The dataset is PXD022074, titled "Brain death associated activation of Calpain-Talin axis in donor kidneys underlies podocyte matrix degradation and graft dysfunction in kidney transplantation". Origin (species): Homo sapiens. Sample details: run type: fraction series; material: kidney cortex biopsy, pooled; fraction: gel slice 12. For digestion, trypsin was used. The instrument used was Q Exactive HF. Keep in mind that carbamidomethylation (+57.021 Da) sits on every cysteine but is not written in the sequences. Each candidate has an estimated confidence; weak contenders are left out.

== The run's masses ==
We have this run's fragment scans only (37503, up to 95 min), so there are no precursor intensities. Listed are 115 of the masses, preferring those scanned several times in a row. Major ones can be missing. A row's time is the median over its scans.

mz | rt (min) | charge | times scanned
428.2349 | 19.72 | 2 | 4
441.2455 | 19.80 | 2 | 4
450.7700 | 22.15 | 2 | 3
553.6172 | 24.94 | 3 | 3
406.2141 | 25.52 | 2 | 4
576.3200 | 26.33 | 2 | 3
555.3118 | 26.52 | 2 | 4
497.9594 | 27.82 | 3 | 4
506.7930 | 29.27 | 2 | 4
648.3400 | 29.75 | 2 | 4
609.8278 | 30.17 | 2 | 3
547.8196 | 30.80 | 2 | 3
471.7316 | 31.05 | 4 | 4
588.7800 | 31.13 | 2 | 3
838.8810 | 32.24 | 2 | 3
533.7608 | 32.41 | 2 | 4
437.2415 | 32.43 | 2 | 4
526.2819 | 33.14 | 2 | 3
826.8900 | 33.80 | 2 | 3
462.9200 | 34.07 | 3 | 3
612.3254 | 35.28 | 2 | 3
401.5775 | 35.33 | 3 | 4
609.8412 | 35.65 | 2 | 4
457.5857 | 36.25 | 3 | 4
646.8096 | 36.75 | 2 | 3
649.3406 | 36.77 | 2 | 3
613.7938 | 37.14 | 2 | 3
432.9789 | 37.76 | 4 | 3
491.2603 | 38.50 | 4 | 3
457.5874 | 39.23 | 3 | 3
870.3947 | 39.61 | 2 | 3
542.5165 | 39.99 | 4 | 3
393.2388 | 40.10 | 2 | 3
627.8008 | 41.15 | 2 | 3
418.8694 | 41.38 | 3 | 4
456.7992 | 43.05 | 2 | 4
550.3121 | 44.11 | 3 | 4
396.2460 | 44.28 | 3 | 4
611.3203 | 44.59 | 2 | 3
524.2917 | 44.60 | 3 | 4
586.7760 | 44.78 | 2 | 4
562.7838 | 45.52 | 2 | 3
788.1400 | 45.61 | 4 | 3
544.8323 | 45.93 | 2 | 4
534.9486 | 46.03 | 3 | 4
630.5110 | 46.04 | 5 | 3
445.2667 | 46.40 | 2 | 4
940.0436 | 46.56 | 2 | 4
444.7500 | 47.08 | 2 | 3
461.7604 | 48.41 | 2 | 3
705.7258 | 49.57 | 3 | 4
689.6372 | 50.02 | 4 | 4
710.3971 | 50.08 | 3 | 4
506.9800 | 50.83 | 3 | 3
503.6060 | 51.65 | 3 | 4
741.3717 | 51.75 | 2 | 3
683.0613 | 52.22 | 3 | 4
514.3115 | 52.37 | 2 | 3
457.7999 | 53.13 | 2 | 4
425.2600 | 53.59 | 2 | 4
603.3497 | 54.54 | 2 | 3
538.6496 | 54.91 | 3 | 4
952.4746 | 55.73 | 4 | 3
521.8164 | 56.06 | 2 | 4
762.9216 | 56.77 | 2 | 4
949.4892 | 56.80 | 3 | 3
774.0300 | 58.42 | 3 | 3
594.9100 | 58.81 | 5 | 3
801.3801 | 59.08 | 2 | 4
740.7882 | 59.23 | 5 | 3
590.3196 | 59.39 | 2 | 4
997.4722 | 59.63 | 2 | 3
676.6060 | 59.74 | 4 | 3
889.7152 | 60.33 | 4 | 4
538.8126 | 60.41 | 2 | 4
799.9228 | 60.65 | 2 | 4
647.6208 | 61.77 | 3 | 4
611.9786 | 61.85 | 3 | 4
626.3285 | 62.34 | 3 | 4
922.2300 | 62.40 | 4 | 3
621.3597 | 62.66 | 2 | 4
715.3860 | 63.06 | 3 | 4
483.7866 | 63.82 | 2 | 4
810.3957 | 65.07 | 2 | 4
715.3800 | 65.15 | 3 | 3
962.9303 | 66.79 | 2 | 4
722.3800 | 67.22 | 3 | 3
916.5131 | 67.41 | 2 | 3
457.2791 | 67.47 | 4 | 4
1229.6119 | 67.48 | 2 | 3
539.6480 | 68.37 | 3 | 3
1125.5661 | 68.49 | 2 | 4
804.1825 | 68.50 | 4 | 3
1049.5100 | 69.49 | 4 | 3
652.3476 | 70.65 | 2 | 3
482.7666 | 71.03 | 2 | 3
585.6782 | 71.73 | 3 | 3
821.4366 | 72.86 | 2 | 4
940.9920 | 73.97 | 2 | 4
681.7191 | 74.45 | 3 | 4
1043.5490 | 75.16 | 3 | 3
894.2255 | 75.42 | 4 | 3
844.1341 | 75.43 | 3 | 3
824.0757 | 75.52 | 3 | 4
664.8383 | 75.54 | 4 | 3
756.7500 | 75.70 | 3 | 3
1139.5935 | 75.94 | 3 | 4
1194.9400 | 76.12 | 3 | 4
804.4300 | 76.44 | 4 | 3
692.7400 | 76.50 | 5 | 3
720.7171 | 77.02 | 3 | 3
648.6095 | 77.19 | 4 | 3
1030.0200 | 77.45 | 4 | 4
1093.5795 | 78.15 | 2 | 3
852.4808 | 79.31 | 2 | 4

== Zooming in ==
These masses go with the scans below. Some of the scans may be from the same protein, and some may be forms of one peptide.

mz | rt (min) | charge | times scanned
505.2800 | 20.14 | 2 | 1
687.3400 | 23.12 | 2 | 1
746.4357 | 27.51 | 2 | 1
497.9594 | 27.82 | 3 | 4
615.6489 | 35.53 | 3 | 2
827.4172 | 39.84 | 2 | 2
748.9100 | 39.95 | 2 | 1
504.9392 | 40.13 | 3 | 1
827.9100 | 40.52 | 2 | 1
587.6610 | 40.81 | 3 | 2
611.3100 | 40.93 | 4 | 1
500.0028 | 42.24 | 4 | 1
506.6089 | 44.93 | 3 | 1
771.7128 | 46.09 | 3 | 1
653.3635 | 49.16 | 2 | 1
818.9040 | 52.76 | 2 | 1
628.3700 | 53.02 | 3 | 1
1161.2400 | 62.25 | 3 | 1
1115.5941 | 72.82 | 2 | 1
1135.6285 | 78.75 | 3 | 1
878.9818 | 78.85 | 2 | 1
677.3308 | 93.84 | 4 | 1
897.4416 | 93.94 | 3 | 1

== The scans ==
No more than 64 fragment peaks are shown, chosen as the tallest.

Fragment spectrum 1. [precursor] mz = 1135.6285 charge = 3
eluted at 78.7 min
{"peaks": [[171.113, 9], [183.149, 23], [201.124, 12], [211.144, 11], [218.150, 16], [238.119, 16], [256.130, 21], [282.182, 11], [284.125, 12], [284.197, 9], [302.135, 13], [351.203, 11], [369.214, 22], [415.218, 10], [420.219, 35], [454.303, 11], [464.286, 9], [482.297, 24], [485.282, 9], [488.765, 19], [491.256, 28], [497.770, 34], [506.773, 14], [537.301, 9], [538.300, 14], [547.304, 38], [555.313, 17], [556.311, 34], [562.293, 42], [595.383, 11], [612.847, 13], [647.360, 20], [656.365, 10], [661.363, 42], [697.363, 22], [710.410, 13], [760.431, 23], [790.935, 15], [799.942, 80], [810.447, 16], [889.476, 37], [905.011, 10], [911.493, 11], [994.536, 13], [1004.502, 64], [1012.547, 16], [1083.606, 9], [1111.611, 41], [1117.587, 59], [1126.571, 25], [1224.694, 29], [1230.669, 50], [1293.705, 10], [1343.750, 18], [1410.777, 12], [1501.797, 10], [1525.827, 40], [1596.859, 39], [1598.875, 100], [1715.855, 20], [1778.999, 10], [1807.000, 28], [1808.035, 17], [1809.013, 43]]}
Peak assignments:
* 420.219 = y4
* 491.256 = y5
* 562.293 = y6
* 661.363 = y7
* 760.431 = y8
* 889.476 = y9
* 1004.502 = y10
* 1117.587 = y11
* 1230.669 = y12
* 1343.750 = y13
* 1598.875 = y16
* 799.942 = y16 2+
* 1809.013 = y18
* 905.011 = y18 2+
* 485.282 = b4
* 697.363 = b6
* 810.447 = b7
* 911.493 = b8
* 1012.547 = b9
* 506.773 = b9 2+
* 1111.611 = b10
* 556.311 = b10 2+
* 1224.694 = b11
* 612.847 = b11 2+
* 656.365 = b12 2+
* 1525.827 = b14
* 1596.859 = b15
* 1807.000 = b17
* 790.935 = y16-H2O 2+
* 994.536 = b9-H2O
* 497.770 = b9-H2O 2+
* 547.304 = b10-H2O 2+
* 1293.705 = b12-H2O
* 647.360 = b12-H2O 2+
* 1778.999 = a17
* 171.113 = internal VA
* 183.149 = internal LP-CO
* 201.124 = internal TV
* 211.144 = internal LP
* 238.119 = internal PGT-H2O
* 256.130 = internal PGT
* 282.182 = internal APL
* 284.125 = internal DAP
* 302.135 = internal SVD
* 369.214 = internal LPGT
* 415.218 = internal ISVD
* 482.297 = internal PGTLL
* 595.383 = internal PGTLLL
Best hit: SQRLPDLTTVISVDAPLPGTLLLDEVVAAGSTR (prob. 99%)

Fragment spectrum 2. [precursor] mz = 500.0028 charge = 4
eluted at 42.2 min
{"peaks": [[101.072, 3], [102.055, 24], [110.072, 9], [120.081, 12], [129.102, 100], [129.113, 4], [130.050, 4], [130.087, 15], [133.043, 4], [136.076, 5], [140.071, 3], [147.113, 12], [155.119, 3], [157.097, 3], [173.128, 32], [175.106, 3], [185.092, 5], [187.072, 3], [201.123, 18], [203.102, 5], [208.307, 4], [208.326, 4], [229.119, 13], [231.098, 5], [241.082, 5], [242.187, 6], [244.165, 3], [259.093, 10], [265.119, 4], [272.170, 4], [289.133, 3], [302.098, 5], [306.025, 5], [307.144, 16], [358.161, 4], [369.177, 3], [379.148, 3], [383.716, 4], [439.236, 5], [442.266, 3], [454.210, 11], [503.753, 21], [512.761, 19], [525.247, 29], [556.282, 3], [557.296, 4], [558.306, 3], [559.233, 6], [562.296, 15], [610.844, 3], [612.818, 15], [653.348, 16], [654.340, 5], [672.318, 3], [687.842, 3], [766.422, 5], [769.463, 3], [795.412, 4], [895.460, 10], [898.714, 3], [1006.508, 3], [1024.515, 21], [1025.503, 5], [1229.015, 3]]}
Peak assignments:
* 147.113 = y1
* 307.144 = y2
* 454.210 = y3
* 525.247 = y4
* 653.348 = y5
* 766.422 = y6
* 383.716 = y6 2+
* 895.460 = y7
* 1024.515 = y8
* 512.761 = y8 2+
* 562.296 = y9 2+
* 612.818 = y10 2+
* 242.187 = b2
* 672.318 = b6
* 129.102 = y1-H2O
* 130.087 = y1-NH3
* 289.133 = y2-H2O
* 439.236 = y7-H2O 2+
* 1006.508 = y8-H2O
* 503.753 = y8-H2O 2+
* 654.340 = y11-H2O 2+
* 173.128 = internal TV-CO
* 175.106 = internal TT-CO
* 185.092 = internal TT-H2O
* 187.072 = internal GE
* 201.123 = internal TV
* 203.102 = internal TT
* 229.119 = internal VE
* 231.098 = internal ET
* 241.082 = internal EE-H2O
* 259.093 = internal EE
* 302.098 = internal DGE
* 358.161 = internal VEE
* 442.266 = internal EIKA
* 102.055 = imm E
* 120.081 = imm F
* 133.043 = imm C(cam)
Best hit: LKDGEETTVEEIKAFCK (prob. 99%)

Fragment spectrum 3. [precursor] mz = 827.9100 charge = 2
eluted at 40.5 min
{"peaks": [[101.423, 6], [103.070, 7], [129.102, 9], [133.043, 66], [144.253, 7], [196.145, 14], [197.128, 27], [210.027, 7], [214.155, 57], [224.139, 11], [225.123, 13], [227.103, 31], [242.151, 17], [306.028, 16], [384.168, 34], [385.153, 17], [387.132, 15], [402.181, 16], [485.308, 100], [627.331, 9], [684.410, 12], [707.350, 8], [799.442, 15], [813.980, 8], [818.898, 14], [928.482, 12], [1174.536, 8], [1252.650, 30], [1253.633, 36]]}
Peak assignments:
* 485.308 = y5
* 684.410 = y7
* 799.442 = y8
* 928.482 = y9
* 1253.633 = y12
* 627.331 = y12 2+
* 707.350 = y13 2+
* 242.151 = b2
* 402.181 = b3
* 129.102 = y1-H2O
* 224.139 = b2-H2O
* 225.123 = b2-NH3
* 384.168 = b3-H2O
* 385.153 = b3-NH3
* 214.155 = a2
* 818.898 = parent-H2O 2+
* 227.103 = internal PE
* 133.043 = imm C(cam)
Best hit: QICPEVEN(deam)AQPGALK (prob. 90%)

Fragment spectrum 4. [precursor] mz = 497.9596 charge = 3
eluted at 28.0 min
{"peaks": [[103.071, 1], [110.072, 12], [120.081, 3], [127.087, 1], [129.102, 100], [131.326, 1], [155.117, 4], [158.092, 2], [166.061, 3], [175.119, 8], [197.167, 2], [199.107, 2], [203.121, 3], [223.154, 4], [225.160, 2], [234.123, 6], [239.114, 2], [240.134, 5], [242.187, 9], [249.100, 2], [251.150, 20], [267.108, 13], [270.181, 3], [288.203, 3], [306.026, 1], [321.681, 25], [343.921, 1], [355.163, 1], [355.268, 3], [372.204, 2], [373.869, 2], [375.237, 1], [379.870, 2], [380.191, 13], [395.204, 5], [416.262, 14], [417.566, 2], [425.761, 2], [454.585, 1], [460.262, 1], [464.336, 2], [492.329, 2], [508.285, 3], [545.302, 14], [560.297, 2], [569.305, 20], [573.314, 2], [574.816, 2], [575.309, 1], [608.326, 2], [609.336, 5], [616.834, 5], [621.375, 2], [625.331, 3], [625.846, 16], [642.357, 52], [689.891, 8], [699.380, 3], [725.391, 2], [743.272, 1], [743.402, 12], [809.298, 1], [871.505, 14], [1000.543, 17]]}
Peak assignments:
* 175.119 = y1
* 288.203 = y2
* 416.262 = y3
* 545.302 = y4
* 642.357 = y5
* 321.681 = y5 2+
* 743.402 = y6
* 372.204 = y6 2+
* 871.505 = y7
* 1000.543 = y8
* 569.305 = y9 2+
* 379.870 = y9 3+
* 625.846 = y10 2+
* 417.566 = y10 3+
* 689.891 = y11 2+
* 460.262 = y11 3+
* 242.187 = b2
* 355.268 = b3
* 492.329 = b4
* 621.375 = b5
* 375.237 = b6 2+
* 425.761 = b7 2+
* 158.092 = y1-NH3
* 625.331 = y5-NH3
* 725.391 = y6-H2O
* 560.297 = y9-H2O 2+
* 616.834 = y10-H2O 2+
* 225.160 = b2-NH3
* 464.336 = a4
* 199.107 = internal TP
* 223.154 = internal LH-CO
* 239.114 = internal HE-CO
* 249.100 = internal HE-H2O
* 251.150 = internal LH
* 267.108 = internal HE
* 355.163 = internal PEQ
* 380.191 = internal LHE
* 395.204 = internal HEK
* 508.285 = internal KLHE
* 110.072 = imm H
Best hit: LKLHEKTPEQLR (prob. 99%)

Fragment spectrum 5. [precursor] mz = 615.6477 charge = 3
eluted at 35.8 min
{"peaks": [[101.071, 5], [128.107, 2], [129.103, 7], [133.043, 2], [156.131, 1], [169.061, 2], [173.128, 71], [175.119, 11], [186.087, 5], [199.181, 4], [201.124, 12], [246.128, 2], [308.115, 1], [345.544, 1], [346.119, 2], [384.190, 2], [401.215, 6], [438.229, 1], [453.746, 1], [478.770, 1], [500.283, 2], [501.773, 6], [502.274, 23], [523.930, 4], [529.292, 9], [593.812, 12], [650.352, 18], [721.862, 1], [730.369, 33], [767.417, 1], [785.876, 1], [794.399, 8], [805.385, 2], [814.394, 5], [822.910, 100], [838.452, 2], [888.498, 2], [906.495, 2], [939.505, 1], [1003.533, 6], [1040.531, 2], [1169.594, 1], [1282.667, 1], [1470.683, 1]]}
Peak assignments:
* 175.119 = y1
* 401.215 = y3
* 500.283 = y4
* 478.770 = y8 2+
* 529.292 = y9 2+
* 593.812 = y10 2+
* 650.352 = y11 2+
* 730.369 = y12 2+
* 794.399 = y13 2+
* 822.910 = y14 2+
* 201.124 = b2
* 384.190 = y3-NH3
* 767.417 = y6-NH3
* 838.452 = y7-NH3
* 939.505 = y8-NH3
* 1169.594 = y10-NH3
* 1282.667 = y11-NH3
* 721.862 = y12-NH3 2+
* 814.394 = y14-NH3 2+
* 173.128 = a2
* 186.087 = internal GQ
* 346.119 = internal GQC
* 101.071 = imm Q
* 133.043 = imm C(cam)
Best hit: TVGQCLETTAQRVPER (prob. 99%)

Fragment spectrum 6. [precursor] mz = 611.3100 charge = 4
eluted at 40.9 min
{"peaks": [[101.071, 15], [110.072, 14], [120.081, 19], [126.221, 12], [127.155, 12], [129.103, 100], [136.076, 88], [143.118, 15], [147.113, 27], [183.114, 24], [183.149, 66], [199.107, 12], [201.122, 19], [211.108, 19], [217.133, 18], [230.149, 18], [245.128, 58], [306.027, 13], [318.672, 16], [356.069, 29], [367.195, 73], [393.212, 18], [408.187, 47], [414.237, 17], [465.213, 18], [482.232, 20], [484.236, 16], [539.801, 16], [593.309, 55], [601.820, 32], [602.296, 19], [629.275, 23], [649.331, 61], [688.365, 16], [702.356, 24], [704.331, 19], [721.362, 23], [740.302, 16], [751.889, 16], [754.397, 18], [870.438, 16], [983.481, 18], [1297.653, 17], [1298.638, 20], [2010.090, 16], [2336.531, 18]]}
Peak assignments:
* 147.113 = y1
* 593.309 = y5
* 721.362 = y6
* 983.481 = y8
* 1297.653 = y12
* 649.331 = y12 2+
* 754.397 = y14 2+
* 129.103 = y1-H2O
* 704.331 = y6-NH3
* 211.108 = b2-H2O
* 482.232 = b4-H2O
* 629.275 = b5-H2O
* 408.187 = b7-H2O 2+
* 201.122 = a2
* 101.071 = imm Q
* 136.076 = imm Y
Best hit: EVDRM(ox)VSTPIGGLSYVQGCTKK via the M+1 peak (prob. 90%)

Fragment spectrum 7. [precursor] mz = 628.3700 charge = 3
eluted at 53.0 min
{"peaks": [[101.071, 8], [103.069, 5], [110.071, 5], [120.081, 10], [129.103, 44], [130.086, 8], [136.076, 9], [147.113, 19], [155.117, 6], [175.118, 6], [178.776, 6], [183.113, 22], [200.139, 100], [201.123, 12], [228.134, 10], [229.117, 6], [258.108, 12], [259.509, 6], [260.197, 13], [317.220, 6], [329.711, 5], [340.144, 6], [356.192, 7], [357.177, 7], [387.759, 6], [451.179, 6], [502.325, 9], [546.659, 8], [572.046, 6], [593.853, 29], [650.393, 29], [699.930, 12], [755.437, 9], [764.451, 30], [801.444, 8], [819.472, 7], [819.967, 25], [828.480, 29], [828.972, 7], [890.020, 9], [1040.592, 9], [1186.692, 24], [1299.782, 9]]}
Peak assignments:
* 147.113 = y1
* 260.197 = y2
* 502.325 = y4
* 1186.692 = y10
* 593.853 = y10 2+
* 1299.782 = y11
* 650.393 = y11 2+
* 699.930 = y12 2+
* 764.451 = y13 2+
* 828.480 = y14 2+
* 228.134 = b2
* 356.192 = b3
* 129.103 = y1-H2O
* 130.086 = y1-NH3
* 755.437 = y13-H2O 2+
* 819.472 = y14-H2O 2+
* 819.967 = y14-NH3 2+
* 200.139 = a2
* 201.123 = internal EV-CO
* 229.117 = internal EV
* 258.108 = internal QE
* 357.177 = internal QEV
* 101.071 = imm Q
Best hit: NLQEVLGEEKLKEILK (prob. 90%)

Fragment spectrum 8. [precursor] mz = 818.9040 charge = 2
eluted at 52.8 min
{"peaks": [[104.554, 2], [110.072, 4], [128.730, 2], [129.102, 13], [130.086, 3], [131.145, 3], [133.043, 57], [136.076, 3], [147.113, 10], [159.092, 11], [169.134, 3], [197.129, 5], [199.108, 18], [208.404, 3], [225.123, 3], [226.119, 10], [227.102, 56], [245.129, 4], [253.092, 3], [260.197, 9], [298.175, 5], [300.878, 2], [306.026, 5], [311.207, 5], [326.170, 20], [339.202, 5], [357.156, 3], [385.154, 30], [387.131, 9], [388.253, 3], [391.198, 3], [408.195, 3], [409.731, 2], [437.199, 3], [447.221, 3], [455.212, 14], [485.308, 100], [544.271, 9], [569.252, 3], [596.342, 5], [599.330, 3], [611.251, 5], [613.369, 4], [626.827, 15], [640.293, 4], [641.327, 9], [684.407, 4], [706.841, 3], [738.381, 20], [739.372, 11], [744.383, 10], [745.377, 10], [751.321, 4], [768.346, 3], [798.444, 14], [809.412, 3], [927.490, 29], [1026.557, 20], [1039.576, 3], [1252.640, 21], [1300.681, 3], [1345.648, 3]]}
Peak assignments:
* 147.113 = y1
* 260.197 = y2
* 388.253 = y4
* 485.308 = y5
* 613.369 = y6
* 684.407 = y7
* 798.444 = y8
* 927.490 = y9
* 1026.557 = y10
* 1252.640 = y12
* 626.827 = y12 2+
* 706.841 = y13 2+
* 225.123 = b2
* 385.154 = b3
* 611.251 = b5
* 129.102 = y1-H2O
* 130.086 = y1-NH3
* 596.342 = y6-NH3
* 197.129 = a2
* 357.156 = a3
* 199.108 = internal PE-CO
* 226.119 = internal QP
* 227.102 = internal PE
* 326.170 = internal PEV
* 339.202 = internal PGAL
* 387.131 = internal CPE
* 455.212 = internal PEVE
* 569.252 = internal PEVEN
* 640.293 = internal PEVENA
* 133.043 = imm C(cam)
Best hit: (pyro)-QICPEVENAQPGALK (prob. 99%)

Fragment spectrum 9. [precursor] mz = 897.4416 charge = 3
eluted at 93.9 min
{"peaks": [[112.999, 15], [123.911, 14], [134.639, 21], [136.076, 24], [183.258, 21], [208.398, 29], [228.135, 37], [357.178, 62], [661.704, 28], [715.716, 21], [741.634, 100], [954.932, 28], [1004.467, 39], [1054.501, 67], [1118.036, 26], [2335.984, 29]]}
Peak assignments:
* 954.932 = y16 2+
* 1004.467 = y17 2+
* 1118.036 = y19 2+
* 228.135 = b2
* 357.178 = b3
Best hit: VQEVQVVGVKDDRMGEEICACIR (prob. 60%)

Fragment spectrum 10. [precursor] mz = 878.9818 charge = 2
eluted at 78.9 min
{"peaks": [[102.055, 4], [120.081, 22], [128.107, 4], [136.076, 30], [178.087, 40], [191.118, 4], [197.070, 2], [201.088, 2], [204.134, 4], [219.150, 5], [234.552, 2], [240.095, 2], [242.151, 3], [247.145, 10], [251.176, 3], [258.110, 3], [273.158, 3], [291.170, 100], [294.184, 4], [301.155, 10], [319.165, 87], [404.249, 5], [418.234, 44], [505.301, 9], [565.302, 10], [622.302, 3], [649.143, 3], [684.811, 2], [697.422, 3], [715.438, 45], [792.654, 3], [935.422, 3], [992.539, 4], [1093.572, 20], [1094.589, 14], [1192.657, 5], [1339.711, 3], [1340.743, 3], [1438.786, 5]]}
Peak assignments:
* 204.134 = y2
* 291.170 = y3
* 404.249 = y4
* 505.301 = y5
* 715.438 = y7
* 992.539 = y9
* 1093.572 = y10
* 1192.657 = y11
* 1339.711 = y12
* 1438.786 = y13
* 319.165 = b2
* 418.234 = b3
* 565.302 = b4
* 273.158 = y3-H2O
* 697.422 = y7-H2O
* 301.155 = b2-H2O
* 178.087 = a1
* 219.150 = internal VF-CO
* 247.145 = internal VF
* 120.081 = imm F
* 136.076 = imm Y
Best hit: (ac)-YIVFVTNYPLTISGK (prob. 85%)

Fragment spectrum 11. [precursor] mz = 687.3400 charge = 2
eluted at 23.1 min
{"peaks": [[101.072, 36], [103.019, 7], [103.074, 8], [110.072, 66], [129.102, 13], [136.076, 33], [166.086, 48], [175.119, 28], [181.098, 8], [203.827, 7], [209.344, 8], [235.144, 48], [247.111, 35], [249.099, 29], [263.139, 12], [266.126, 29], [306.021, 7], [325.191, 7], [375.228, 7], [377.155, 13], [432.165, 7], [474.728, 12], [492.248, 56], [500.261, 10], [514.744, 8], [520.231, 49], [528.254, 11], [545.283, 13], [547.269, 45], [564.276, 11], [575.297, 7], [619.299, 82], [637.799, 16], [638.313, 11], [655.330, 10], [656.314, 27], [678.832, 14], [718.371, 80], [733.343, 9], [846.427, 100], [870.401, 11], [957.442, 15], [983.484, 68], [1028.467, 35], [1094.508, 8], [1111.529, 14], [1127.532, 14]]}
Peak assignments:
* 175.119 = y1
* 520.231 = y4
* 619.299 = y5
* 718.371 = y6
* 846.427 = y7
* 983.484 = y8
* 492.248 = y8 2+
* 1111.529 = y9
* 637.799 = y10 2+
* 263.139 = b2
* 528.254 = b4
* 656.314 = b5
* 432.165 = y3-NH3
* 1094.508 = y9-NH3
* 638.313 = b5-H2O
* 235.144 = a2
* 500.261 = a4
* 678.832 = parent-NH3 2+
* 266.126 = internal QH
* 101.072 = imm Q
* 110.072 = imm H
* 136.076 = imm Y
Best hit: VYQHQVVANCR (prob. 99%)

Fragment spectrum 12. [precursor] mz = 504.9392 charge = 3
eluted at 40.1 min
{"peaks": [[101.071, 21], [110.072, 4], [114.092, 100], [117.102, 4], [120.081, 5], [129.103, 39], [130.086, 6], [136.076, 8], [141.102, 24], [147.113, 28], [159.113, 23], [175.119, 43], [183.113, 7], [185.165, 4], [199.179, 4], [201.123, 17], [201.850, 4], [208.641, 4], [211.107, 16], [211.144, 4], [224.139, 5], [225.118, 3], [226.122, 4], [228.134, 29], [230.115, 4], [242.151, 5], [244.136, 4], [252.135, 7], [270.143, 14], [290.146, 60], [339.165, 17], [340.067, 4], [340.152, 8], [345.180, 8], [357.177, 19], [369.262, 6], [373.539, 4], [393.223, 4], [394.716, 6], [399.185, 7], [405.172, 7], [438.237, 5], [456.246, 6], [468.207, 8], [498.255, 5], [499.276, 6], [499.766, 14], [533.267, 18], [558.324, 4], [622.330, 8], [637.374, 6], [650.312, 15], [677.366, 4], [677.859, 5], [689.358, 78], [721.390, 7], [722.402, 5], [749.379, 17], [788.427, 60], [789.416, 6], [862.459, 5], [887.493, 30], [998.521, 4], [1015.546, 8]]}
Peak assignments:
* 175.119 = y1
* 290.146 = y2
* 405.172 = y3
* 533.267 = y4
* 689.358 = y6
* 345.180 = y6 2+
* 788.427 = y7
* 394.716 = y7 2+
* 887.493 = y8
* 1015.546 = y9
* 622.330 = y11 2+
* 270.143 = b2
* 399.185 = b3
* 498.255 = b4
* 998.521 = y9-NH3
* 499.276 = y9-H2O 2+
* 499.766 = y9-NH3 2+
* 677.366 = y12-H2O 2+
* 677.859 = y12-NH3 2+
* 252.135 = b2-H2O
* 114.092 = a1
* 242.151 = a2
* 228.134 = internal VQ
* 339.165 = internal QEV-H2O
* 357.177 = internal QEV
* 456.246 = internal EVQV
* 101.071 = imm Q
Best hit: (ac)-VQEVQVVGVKDDR (prob. 55%)

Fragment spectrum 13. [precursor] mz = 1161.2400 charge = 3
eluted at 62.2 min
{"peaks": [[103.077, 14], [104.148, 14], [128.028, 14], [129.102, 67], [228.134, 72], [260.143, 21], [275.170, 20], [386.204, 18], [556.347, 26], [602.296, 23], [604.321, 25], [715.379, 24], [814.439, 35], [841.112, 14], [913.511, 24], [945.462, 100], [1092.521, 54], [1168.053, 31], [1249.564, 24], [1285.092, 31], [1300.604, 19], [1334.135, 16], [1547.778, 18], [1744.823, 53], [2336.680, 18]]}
Peak assignments:
* 275.170 = y2
* 604.321 = y5
* 945.462 = y8
* 1092.521 = y9
* 1300.604 = y11
* 1744.823 = y15
* 1168.053 = y21 2+
* 1249.564 = y22 2+
* 1285.092 = y23 2+
* 228.134 = b2
* 602.296 = b5
* 715.379 = b6
* 814.439 = b7
* 913.511 = b8
* 129.102 = y1-H2O
* 386.204 = y3-H2O
* 260.143 = internal MK
Best hit: INMKDLVVAYGTTEN(deam)SPVTFAHFPEDTVEQK (prob. 50%); INMKDLVVAYGTTENSPVTFAHFPEDTVEQK via the M+1 peak (prob. 40%)

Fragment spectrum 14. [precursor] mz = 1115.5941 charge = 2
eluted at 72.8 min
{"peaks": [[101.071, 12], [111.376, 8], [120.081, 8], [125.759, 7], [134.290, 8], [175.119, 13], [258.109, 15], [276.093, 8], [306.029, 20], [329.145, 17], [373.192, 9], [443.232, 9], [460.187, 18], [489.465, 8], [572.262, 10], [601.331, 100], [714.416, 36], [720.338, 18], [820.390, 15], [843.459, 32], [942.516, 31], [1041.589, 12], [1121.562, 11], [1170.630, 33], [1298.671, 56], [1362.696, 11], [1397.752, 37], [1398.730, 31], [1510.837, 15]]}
Peak assignments:
* 175.119 = y1
* 601.331 = y5
* 714.416 = y6
* 843.459 = y7
* 942.516 = y8
* 1041.589 = y9
* 1170.630 = y10
* 1298.671 = y11
* 1397.752 = y12
* 1510.837 = y13
* 373.192 = b3
* 720.338 = b6
* 258.109 = internal QE
* 329.145 = internal QEA
* 460.187 = internal MQEA
* 101.071 = imm Q
* 120.081 = imm F
Best hit: IMQEAFLVQEVVELPVTER (prob. 99%)

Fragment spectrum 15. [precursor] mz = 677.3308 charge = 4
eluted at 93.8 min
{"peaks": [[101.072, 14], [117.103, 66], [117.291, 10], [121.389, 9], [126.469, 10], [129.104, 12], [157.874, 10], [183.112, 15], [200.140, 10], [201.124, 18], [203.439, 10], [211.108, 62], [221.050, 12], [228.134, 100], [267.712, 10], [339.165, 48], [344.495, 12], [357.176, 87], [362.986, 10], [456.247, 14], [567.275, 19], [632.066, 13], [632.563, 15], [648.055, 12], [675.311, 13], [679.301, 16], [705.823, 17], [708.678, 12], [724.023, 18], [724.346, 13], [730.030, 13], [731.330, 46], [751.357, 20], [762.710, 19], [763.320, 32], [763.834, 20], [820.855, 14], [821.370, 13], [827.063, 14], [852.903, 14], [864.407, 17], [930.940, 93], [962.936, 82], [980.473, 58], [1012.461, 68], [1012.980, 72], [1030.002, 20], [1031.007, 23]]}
Peak assignments:
* 679.301 = y5
* 705.823 = y11 2+
* 763.320 = y12 2+
* 820.855 = y13 2+
* 962.936 = y16 2+
* 1012.461 = y17 2+
* 675.311 = y17 3+
* 827.063 = y21 3+
* 228.134 = b2
* 357.176 = b3
* 456.247 = b4
* 730.030 = b19 3+
* 731.330 = y12-CH4SO 2+
* 930.940 = y16-CH4SO 2+
* 980.473 = y17-CH4SO 2+
* 211.108 = b2-NH3
* 339.165 = b3-H2O
* 567.275 = b5-NH3
* 200.140 = a2
* 101.072 = imm Q
Best hit: VQEVQVVGVKDDRM(ox)GEEICACIR (prob. 90%)

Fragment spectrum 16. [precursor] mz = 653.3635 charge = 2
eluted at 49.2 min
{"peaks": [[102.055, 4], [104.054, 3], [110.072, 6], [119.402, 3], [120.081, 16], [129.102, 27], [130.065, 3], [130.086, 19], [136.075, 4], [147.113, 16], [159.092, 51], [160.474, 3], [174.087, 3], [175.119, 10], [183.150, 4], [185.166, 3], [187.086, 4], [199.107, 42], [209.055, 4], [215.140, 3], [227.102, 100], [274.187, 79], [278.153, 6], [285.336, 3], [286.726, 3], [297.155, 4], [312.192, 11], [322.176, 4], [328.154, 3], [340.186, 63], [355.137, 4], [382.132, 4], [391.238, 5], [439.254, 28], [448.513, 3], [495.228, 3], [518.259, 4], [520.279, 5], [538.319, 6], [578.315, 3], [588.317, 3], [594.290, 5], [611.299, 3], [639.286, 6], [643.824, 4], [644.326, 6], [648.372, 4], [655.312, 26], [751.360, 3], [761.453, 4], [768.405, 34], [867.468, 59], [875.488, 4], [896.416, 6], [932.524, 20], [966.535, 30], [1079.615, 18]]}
Peak assignments:
* 175.119 = y1
* 274.187 = y2
* 518.259 = y4
* 655.312 = y5
* 768.405 = y6
* 867.468 = y7
* 966.535 = y8
* 1079.615 = y9
* 227.102 = b2
* 340.186 = b3
* 439.254 = b4
* 538.319 = b5
* 751.360 = y6-NH3
* 322.176 = b3-H2O
* 199.107 = a2
* 312.192 = a3
* 382.132 = internal HED
* 102.055 = imm E
* 110.072 = imm H
Best hit: (+26)-EALVVLHEDVR (prob. 85%)

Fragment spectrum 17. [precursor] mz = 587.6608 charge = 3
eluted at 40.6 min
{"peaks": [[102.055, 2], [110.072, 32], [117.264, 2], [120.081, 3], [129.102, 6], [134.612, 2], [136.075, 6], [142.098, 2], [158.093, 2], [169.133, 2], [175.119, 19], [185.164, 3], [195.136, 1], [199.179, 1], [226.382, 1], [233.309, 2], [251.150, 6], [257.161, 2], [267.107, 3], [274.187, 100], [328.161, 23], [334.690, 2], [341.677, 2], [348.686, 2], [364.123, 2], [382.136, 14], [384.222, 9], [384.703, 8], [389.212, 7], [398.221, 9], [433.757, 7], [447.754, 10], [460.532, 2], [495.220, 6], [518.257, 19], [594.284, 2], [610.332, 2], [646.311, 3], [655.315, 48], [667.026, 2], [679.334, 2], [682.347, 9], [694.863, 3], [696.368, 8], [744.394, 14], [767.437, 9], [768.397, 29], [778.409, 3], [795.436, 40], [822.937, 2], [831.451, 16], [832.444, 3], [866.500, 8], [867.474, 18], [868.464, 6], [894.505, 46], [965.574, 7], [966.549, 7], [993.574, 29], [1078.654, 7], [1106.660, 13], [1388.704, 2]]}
Relative to scan 16, the neutral mass is about 455.25 Da heavier. Shared peaks include scan 16's y1, y2, y4, y5, y6 and y7. Moved by the same mass: that scan's b2 to 682.347 (b6 here), b3 to 795.436 (b7 here), b4 to 894.505 (b8 here), b5 to 993.574 (b9 here).
Peak assignments:
* 175.119 = y1
* 274.187 = y2
* 389.212 = y3
* 518.257 = y4
* 655.315 = y5
* 328.161 = y5 2+
* 768.397 = y6
* 384.703 = y6 2+
* 867.474 = y7
* 831.451 = y14 2+
* 682.347 = b6
* 341.677 = b6 2+
* 795.436 = b7
* 398.221 = b7 2+
* 894.505 = b8
* 447.754 = b8 2+
* 993.574 = b9
* 1106.660 = b10
* 744.394 = b13 2+
* 158.093 = y1-NH3
* 257.161 = y2-NH3
* 822.937 = y14-NH3 2+
* 594.284 = b5-NH3
* 778.409 = b7-NH3
* 169.133 = a2
* 767.437 = a7
* 965.574 = a9
* 1078.654 = a10
* 251.150 = internal LH
* 267.107 = internal HE
* 364.123 = internal HED-H2O
* 382.136 = internal HED
* 495.220 = internal LHED
* 696.368 = internal PEREAL
* 102.055 = imm E
* 110.072 = imm H
Best hit: VPEREALVVLHEDVR (prob. 99%)

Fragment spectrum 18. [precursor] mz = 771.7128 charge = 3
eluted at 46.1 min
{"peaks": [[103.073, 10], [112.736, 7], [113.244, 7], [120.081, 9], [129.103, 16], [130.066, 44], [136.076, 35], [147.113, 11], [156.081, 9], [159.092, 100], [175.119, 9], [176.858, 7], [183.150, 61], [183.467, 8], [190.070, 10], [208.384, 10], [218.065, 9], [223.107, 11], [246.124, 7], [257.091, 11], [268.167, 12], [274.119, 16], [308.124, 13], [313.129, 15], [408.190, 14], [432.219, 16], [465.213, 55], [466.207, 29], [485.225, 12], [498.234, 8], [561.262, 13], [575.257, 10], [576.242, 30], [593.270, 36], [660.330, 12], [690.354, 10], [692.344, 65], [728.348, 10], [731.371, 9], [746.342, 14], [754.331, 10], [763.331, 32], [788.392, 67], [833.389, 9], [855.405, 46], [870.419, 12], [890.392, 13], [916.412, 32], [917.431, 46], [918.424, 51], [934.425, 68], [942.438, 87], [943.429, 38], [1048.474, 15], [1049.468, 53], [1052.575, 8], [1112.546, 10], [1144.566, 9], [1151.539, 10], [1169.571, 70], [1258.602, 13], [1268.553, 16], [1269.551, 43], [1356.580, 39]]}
Peak assignments:
* 147.113 = y1
* 408.190 = y3
* 465.213 = y4
* 593.270 = y5
* 692.344 = y6
* 855.405 = y7
* 942.438 = y8
* 1112.546 = y10
* 1169.571 = y11
* 690.354 = y13 2+
* 746.342 = b6
* 833.389 = b7
* 934.425 = b8
* 1144.566 = b10
* 1258.602 = b12
* 129.103 = y1-H2O
* 575.257 = y5-H2O
* 576.242 = y5-NH3
* 1151.539 = y11-H2O
* 728.348 = b6-H2O
* 916.412 = b8-H2O
* 268.167 = internal PIG
* 136.076 = imm Y
Best hit: EVDRM(ox)VSTPIGGLSYVQGCTK (prob. 99%)
Probably mixed in: WSGYMEGAVEAGER/2 at m/z 771.34, with y1 175.119, b2 274.119, y4 432.219, y5 561.262, y6 660.330, y7 731.371, y8 788.392, y9 917.431, y10 1048.474, y12 1268.553

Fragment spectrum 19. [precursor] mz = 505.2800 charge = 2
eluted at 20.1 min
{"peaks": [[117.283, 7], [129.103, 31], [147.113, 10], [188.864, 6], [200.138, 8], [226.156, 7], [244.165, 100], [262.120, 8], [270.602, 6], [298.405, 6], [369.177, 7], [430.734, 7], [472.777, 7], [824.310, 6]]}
Peak assignments:
* 147.113 = y1
* 244.165 = y2
* 129.103 = y1-H2O
* 226.156 = y2-H2O
Best hit: KMPPAPSGPK (prob. 60%)

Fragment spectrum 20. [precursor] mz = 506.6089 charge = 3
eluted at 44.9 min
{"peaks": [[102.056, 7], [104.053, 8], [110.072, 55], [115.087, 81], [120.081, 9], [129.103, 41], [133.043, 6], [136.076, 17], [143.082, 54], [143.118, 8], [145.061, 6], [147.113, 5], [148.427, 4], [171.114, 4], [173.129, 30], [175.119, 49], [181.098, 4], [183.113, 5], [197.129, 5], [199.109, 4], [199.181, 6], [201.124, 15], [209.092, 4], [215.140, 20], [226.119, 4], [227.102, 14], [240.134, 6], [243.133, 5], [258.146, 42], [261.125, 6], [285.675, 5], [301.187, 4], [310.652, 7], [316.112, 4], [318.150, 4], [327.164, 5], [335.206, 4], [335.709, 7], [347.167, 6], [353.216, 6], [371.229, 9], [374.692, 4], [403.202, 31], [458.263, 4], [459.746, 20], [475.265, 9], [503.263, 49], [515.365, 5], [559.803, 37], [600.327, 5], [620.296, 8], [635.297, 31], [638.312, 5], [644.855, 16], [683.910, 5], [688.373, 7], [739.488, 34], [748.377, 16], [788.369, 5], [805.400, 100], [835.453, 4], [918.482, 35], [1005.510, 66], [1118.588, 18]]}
Peak assignments:
* 175.119 = y1
* 347.167 = y3
* 475.265 = y4
* 635.297 = y5
* 318.150 = y5 2+
* 748.377 = y6
* 374.692 = y6 2+
* 805.400 = y7
* 403.202 = y7 2+
* 918.482 = y8
* 459.746 = y8 2+
* 1005.510 = y9
* 503.263 = y9 2+
* 1118.588 = y10
* 559.803 = y10 2+
* 644.855 = y12 2+
* 688.373 = y13 2+
* 143.082 = b2
* 600.327 = b7
* 788.369 = y7-NH3
* 115.087 = a2
* 143.118 = internal GL-CO
* 145.061 = internal SG
* 171.114 = internal GL
* 173.129 = internal LS-CO
* 183.113 = internal LS-H2O
* 201.124 = internal LS
* 240.134 = internal SGL-H2O
* 258.146 = internal SGL
* 371.229 = internal SGLL
* 133.043 = imm C(cam)
Best hit: AASGLLSIGLCKGDR (prob. 99%)

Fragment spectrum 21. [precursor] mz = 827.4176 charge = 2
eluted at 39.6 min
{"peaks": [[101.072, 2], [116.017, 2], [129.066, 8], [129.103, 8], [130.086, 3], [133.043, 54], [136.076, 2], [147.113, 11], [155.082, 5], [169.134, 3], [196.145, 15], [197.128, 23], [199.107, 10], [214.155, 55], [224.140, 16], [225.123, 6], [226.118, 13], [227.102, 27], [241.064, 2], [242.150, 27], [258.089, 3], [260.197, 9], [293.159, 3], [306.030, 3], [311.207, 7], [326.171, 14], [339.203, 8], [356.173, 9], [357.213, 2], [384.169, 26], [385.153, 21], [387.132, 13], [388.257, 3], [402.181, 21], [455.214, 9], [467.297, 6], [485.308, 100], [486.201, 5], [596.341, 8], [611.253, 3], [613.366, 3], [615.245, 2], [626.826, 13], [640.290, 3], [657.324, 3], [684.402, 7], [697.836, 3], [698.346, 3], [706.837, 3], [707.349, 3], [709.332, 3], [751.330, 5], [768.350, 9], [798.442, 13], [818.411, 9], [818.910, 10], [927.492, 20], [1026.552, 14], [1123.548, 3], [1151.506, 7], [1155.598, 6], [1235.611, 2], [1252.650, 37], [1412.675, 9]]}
Compared with scan 3, the neutral mass is about 0.98 Da lighter. Recurring here: that scan's b2, b3, y5 and y7. Moved by the same mass, divided by the ion's charge: scan 3's y8 to 798.442, y9 to 927.492, y12 to 1252.650, y12 2+ to 626.826.
Peak assignments:
* 147.113 = y1
* 260.197 = y2
* 388.257 = y4
* 485.308 = y5
* 613.366 = y6
* 684.402 = y7
* 798.442 = y8
* 927.492 = y9
* 1026.552 = y10
* 1155.598 = y11
* 1252.650 = y12
* 626.826 = y12 2+
* 1412.675 = y13
* 706.837 = y13 2+
* 242.150 = b2
* 402.181 = b3
* 129.103 = y1-H2O
* 130.086 = y1-NH3
* 596.341 = y6-NH3
* 1235.611 = y12-NH3
* 697.836 = y13-H2O 2+
* 224.140 = b2-H2O
* 225.123 = b2-NH3
* 384.169 = b3-H2O
* 385.153 = b3-NH3
* 611.253 = b5-NH3
* 709.332 = b6-H2O
* 1151.506 = b10-H2O
* 101.072 = a1
* 214.155 = a2
* 818.411 = parent-H2O 2+
* 818.910 = parent-NH3 2+
* 129.066 = internal GA
* 155.082 = internal PG
* 199.107 = internal PE-CO
* 226.118 = internal QP
* 227.102 = internal PE
* 258.089 = internal CP
* 326.171 = internal PEV
* 339.203 = internal PGAL
* 387.132 = internal CPE
* 455.214 = internal PEVE
* 486.201 = internal CPEV
* 640.290 = internal PEVENA
* 133.043 = imm C(cam)
Best hit: QICPEVENAQPGALK (prob. 99%)

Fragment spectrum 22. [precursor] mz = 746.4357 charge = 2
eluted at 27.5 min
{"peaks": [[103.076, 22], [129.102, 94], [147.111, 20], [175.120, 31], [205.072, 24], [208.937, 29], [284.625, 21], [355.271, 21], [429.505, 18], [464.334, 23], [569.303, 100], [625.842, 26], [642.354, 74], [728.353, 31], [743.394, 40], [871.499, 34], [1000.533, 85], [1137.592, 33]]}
The same neutral mass as scan 4, at another charge. Shared peaks include that scan's b3, y1, y5, y6, y7, y8, y9 2+ and y10 2+.
Peak assignments:
* 175.120 = y1
* 642.354 = y5
* 743.394 = y6
* 871.499 = y7
* 1000.533 = y8
* 1137.592 = y9
* 569.303 = y9 2+
* 625.842 = y10 2+
* 355.271 = b3
Best hit: LKLHEKTPEQLR (prob. 99%)

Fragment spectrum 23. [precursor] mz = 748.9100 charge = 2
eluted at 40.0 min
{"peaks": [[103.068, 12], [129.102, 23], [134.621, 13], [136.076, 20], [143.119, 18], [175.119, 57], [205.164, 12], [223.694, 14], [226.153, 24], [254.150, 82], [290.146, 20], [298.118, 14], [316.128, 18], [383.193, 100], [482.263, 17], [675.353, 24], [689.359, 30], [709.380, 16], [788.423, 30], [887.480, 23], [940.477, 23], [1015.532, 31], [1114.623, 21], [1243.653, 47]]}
Peak assignments:
* 175.119 = y1
* 290.146 = y2
* 689.359 = y6
* 788.423 = y7
* 887.480 = y8
* 1114.623 = y10
* 1243.653 = y11
* 254.150 = b2
* 383.193 = b3
* 482.263 = b4
* 709.380 = b6
* 226.153 = a2
Best hit: (+26)-VQEVQVVGVKDDR (prob. 85%)

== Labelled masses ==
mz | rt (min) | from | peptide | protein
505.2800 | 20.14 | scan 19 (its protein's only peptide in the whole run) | KMPPAPSGPK (uncertain) | PCLO, if the peptide is right (rests on one peptide)
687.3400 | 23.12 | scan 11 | VYQHQVVANCR | SHMT1
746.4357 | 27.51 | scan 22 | LKLHEKTPEQLR | ACSF2
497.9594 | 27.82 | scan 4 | LKLHEKTPEQLR | ACSF2
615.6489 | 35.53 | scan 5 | TVGQCLETTAQRVPER | ACSF2
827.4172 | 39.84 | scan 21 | QICPEVENAQPGALK | ACSF2
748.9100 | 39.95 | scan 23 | (+26)-VQEVQVVGVKDDR | ACSF2
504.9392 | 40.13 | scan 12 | (ac)-VQEVQVVGVKDDR (uncertain) | ACSF2, if the peptide is right
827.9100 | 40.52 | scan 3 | QICPEVEN(deam)AQPGALK | ACSF2
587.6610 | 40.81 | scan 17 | VPEREALVVLHEDVR | ACSF2
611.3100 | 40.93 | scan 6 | EVDRM(ox)VSTPIGGLSYVQGCTKK via the M+1 peak | ACSF2
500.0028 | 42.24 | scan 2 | LKDGEETTVEEIKAFCK | ACSF2
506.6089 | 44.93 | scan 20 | AASGLLSIGLCKGDR | ACSF2
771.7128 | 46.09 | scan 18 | EVDRM(ox)VSTPIGGLSYVQGCTK | ACSF2
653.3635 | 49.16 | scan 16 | (+26)-EALVVLHEDVR | ACSF2
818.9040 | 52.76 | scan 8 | (pyro)-QICPEVENAQPGALK | ACSF2
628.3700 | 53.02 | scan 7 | NLQEVLGEEKLKEILK | YARS1
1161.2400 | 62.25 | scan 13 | INMKDLVVAYGTTEN(deam)SPVTFAHFPEDTVEQK (uncertain) | ACSF2
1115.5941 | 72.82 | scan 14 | IMQEAFLVQEVVELPVTER | TBC1D10A
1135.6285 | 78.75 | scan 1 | SQRLPDLTTVISVDAPLPGTLLLDEVVAAGSTR | ACSF2
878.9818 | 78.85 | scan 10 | (ac)-YIVFVTNYPLTISGK | ACSF2
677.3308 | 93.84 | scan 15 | VQEVQVVGVKDDRM(ox)GEEICACIR | ACSF2
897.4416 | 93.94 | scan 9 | VQEVQVVGVKDDRMGEEICACIR (uncertain) | ACSF2, if the peptide is right

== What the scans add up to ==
- Scans 1, 2, 3, 4, 5, 6, 8, 10, 13, 15, 16, 17, 18, 20, 21, 22 and 23: 14 peptides of Medium-chain acyl-CoA ligase ACSF2, mitochondrial (ACSF2, Q96CM8). These scans cover residues 46-67, 73-99, 112-126, 192-239, 291-302, 399-429, 535-574 and 585-599 of its 615 residues. Scans 9 and 12 may belong here too.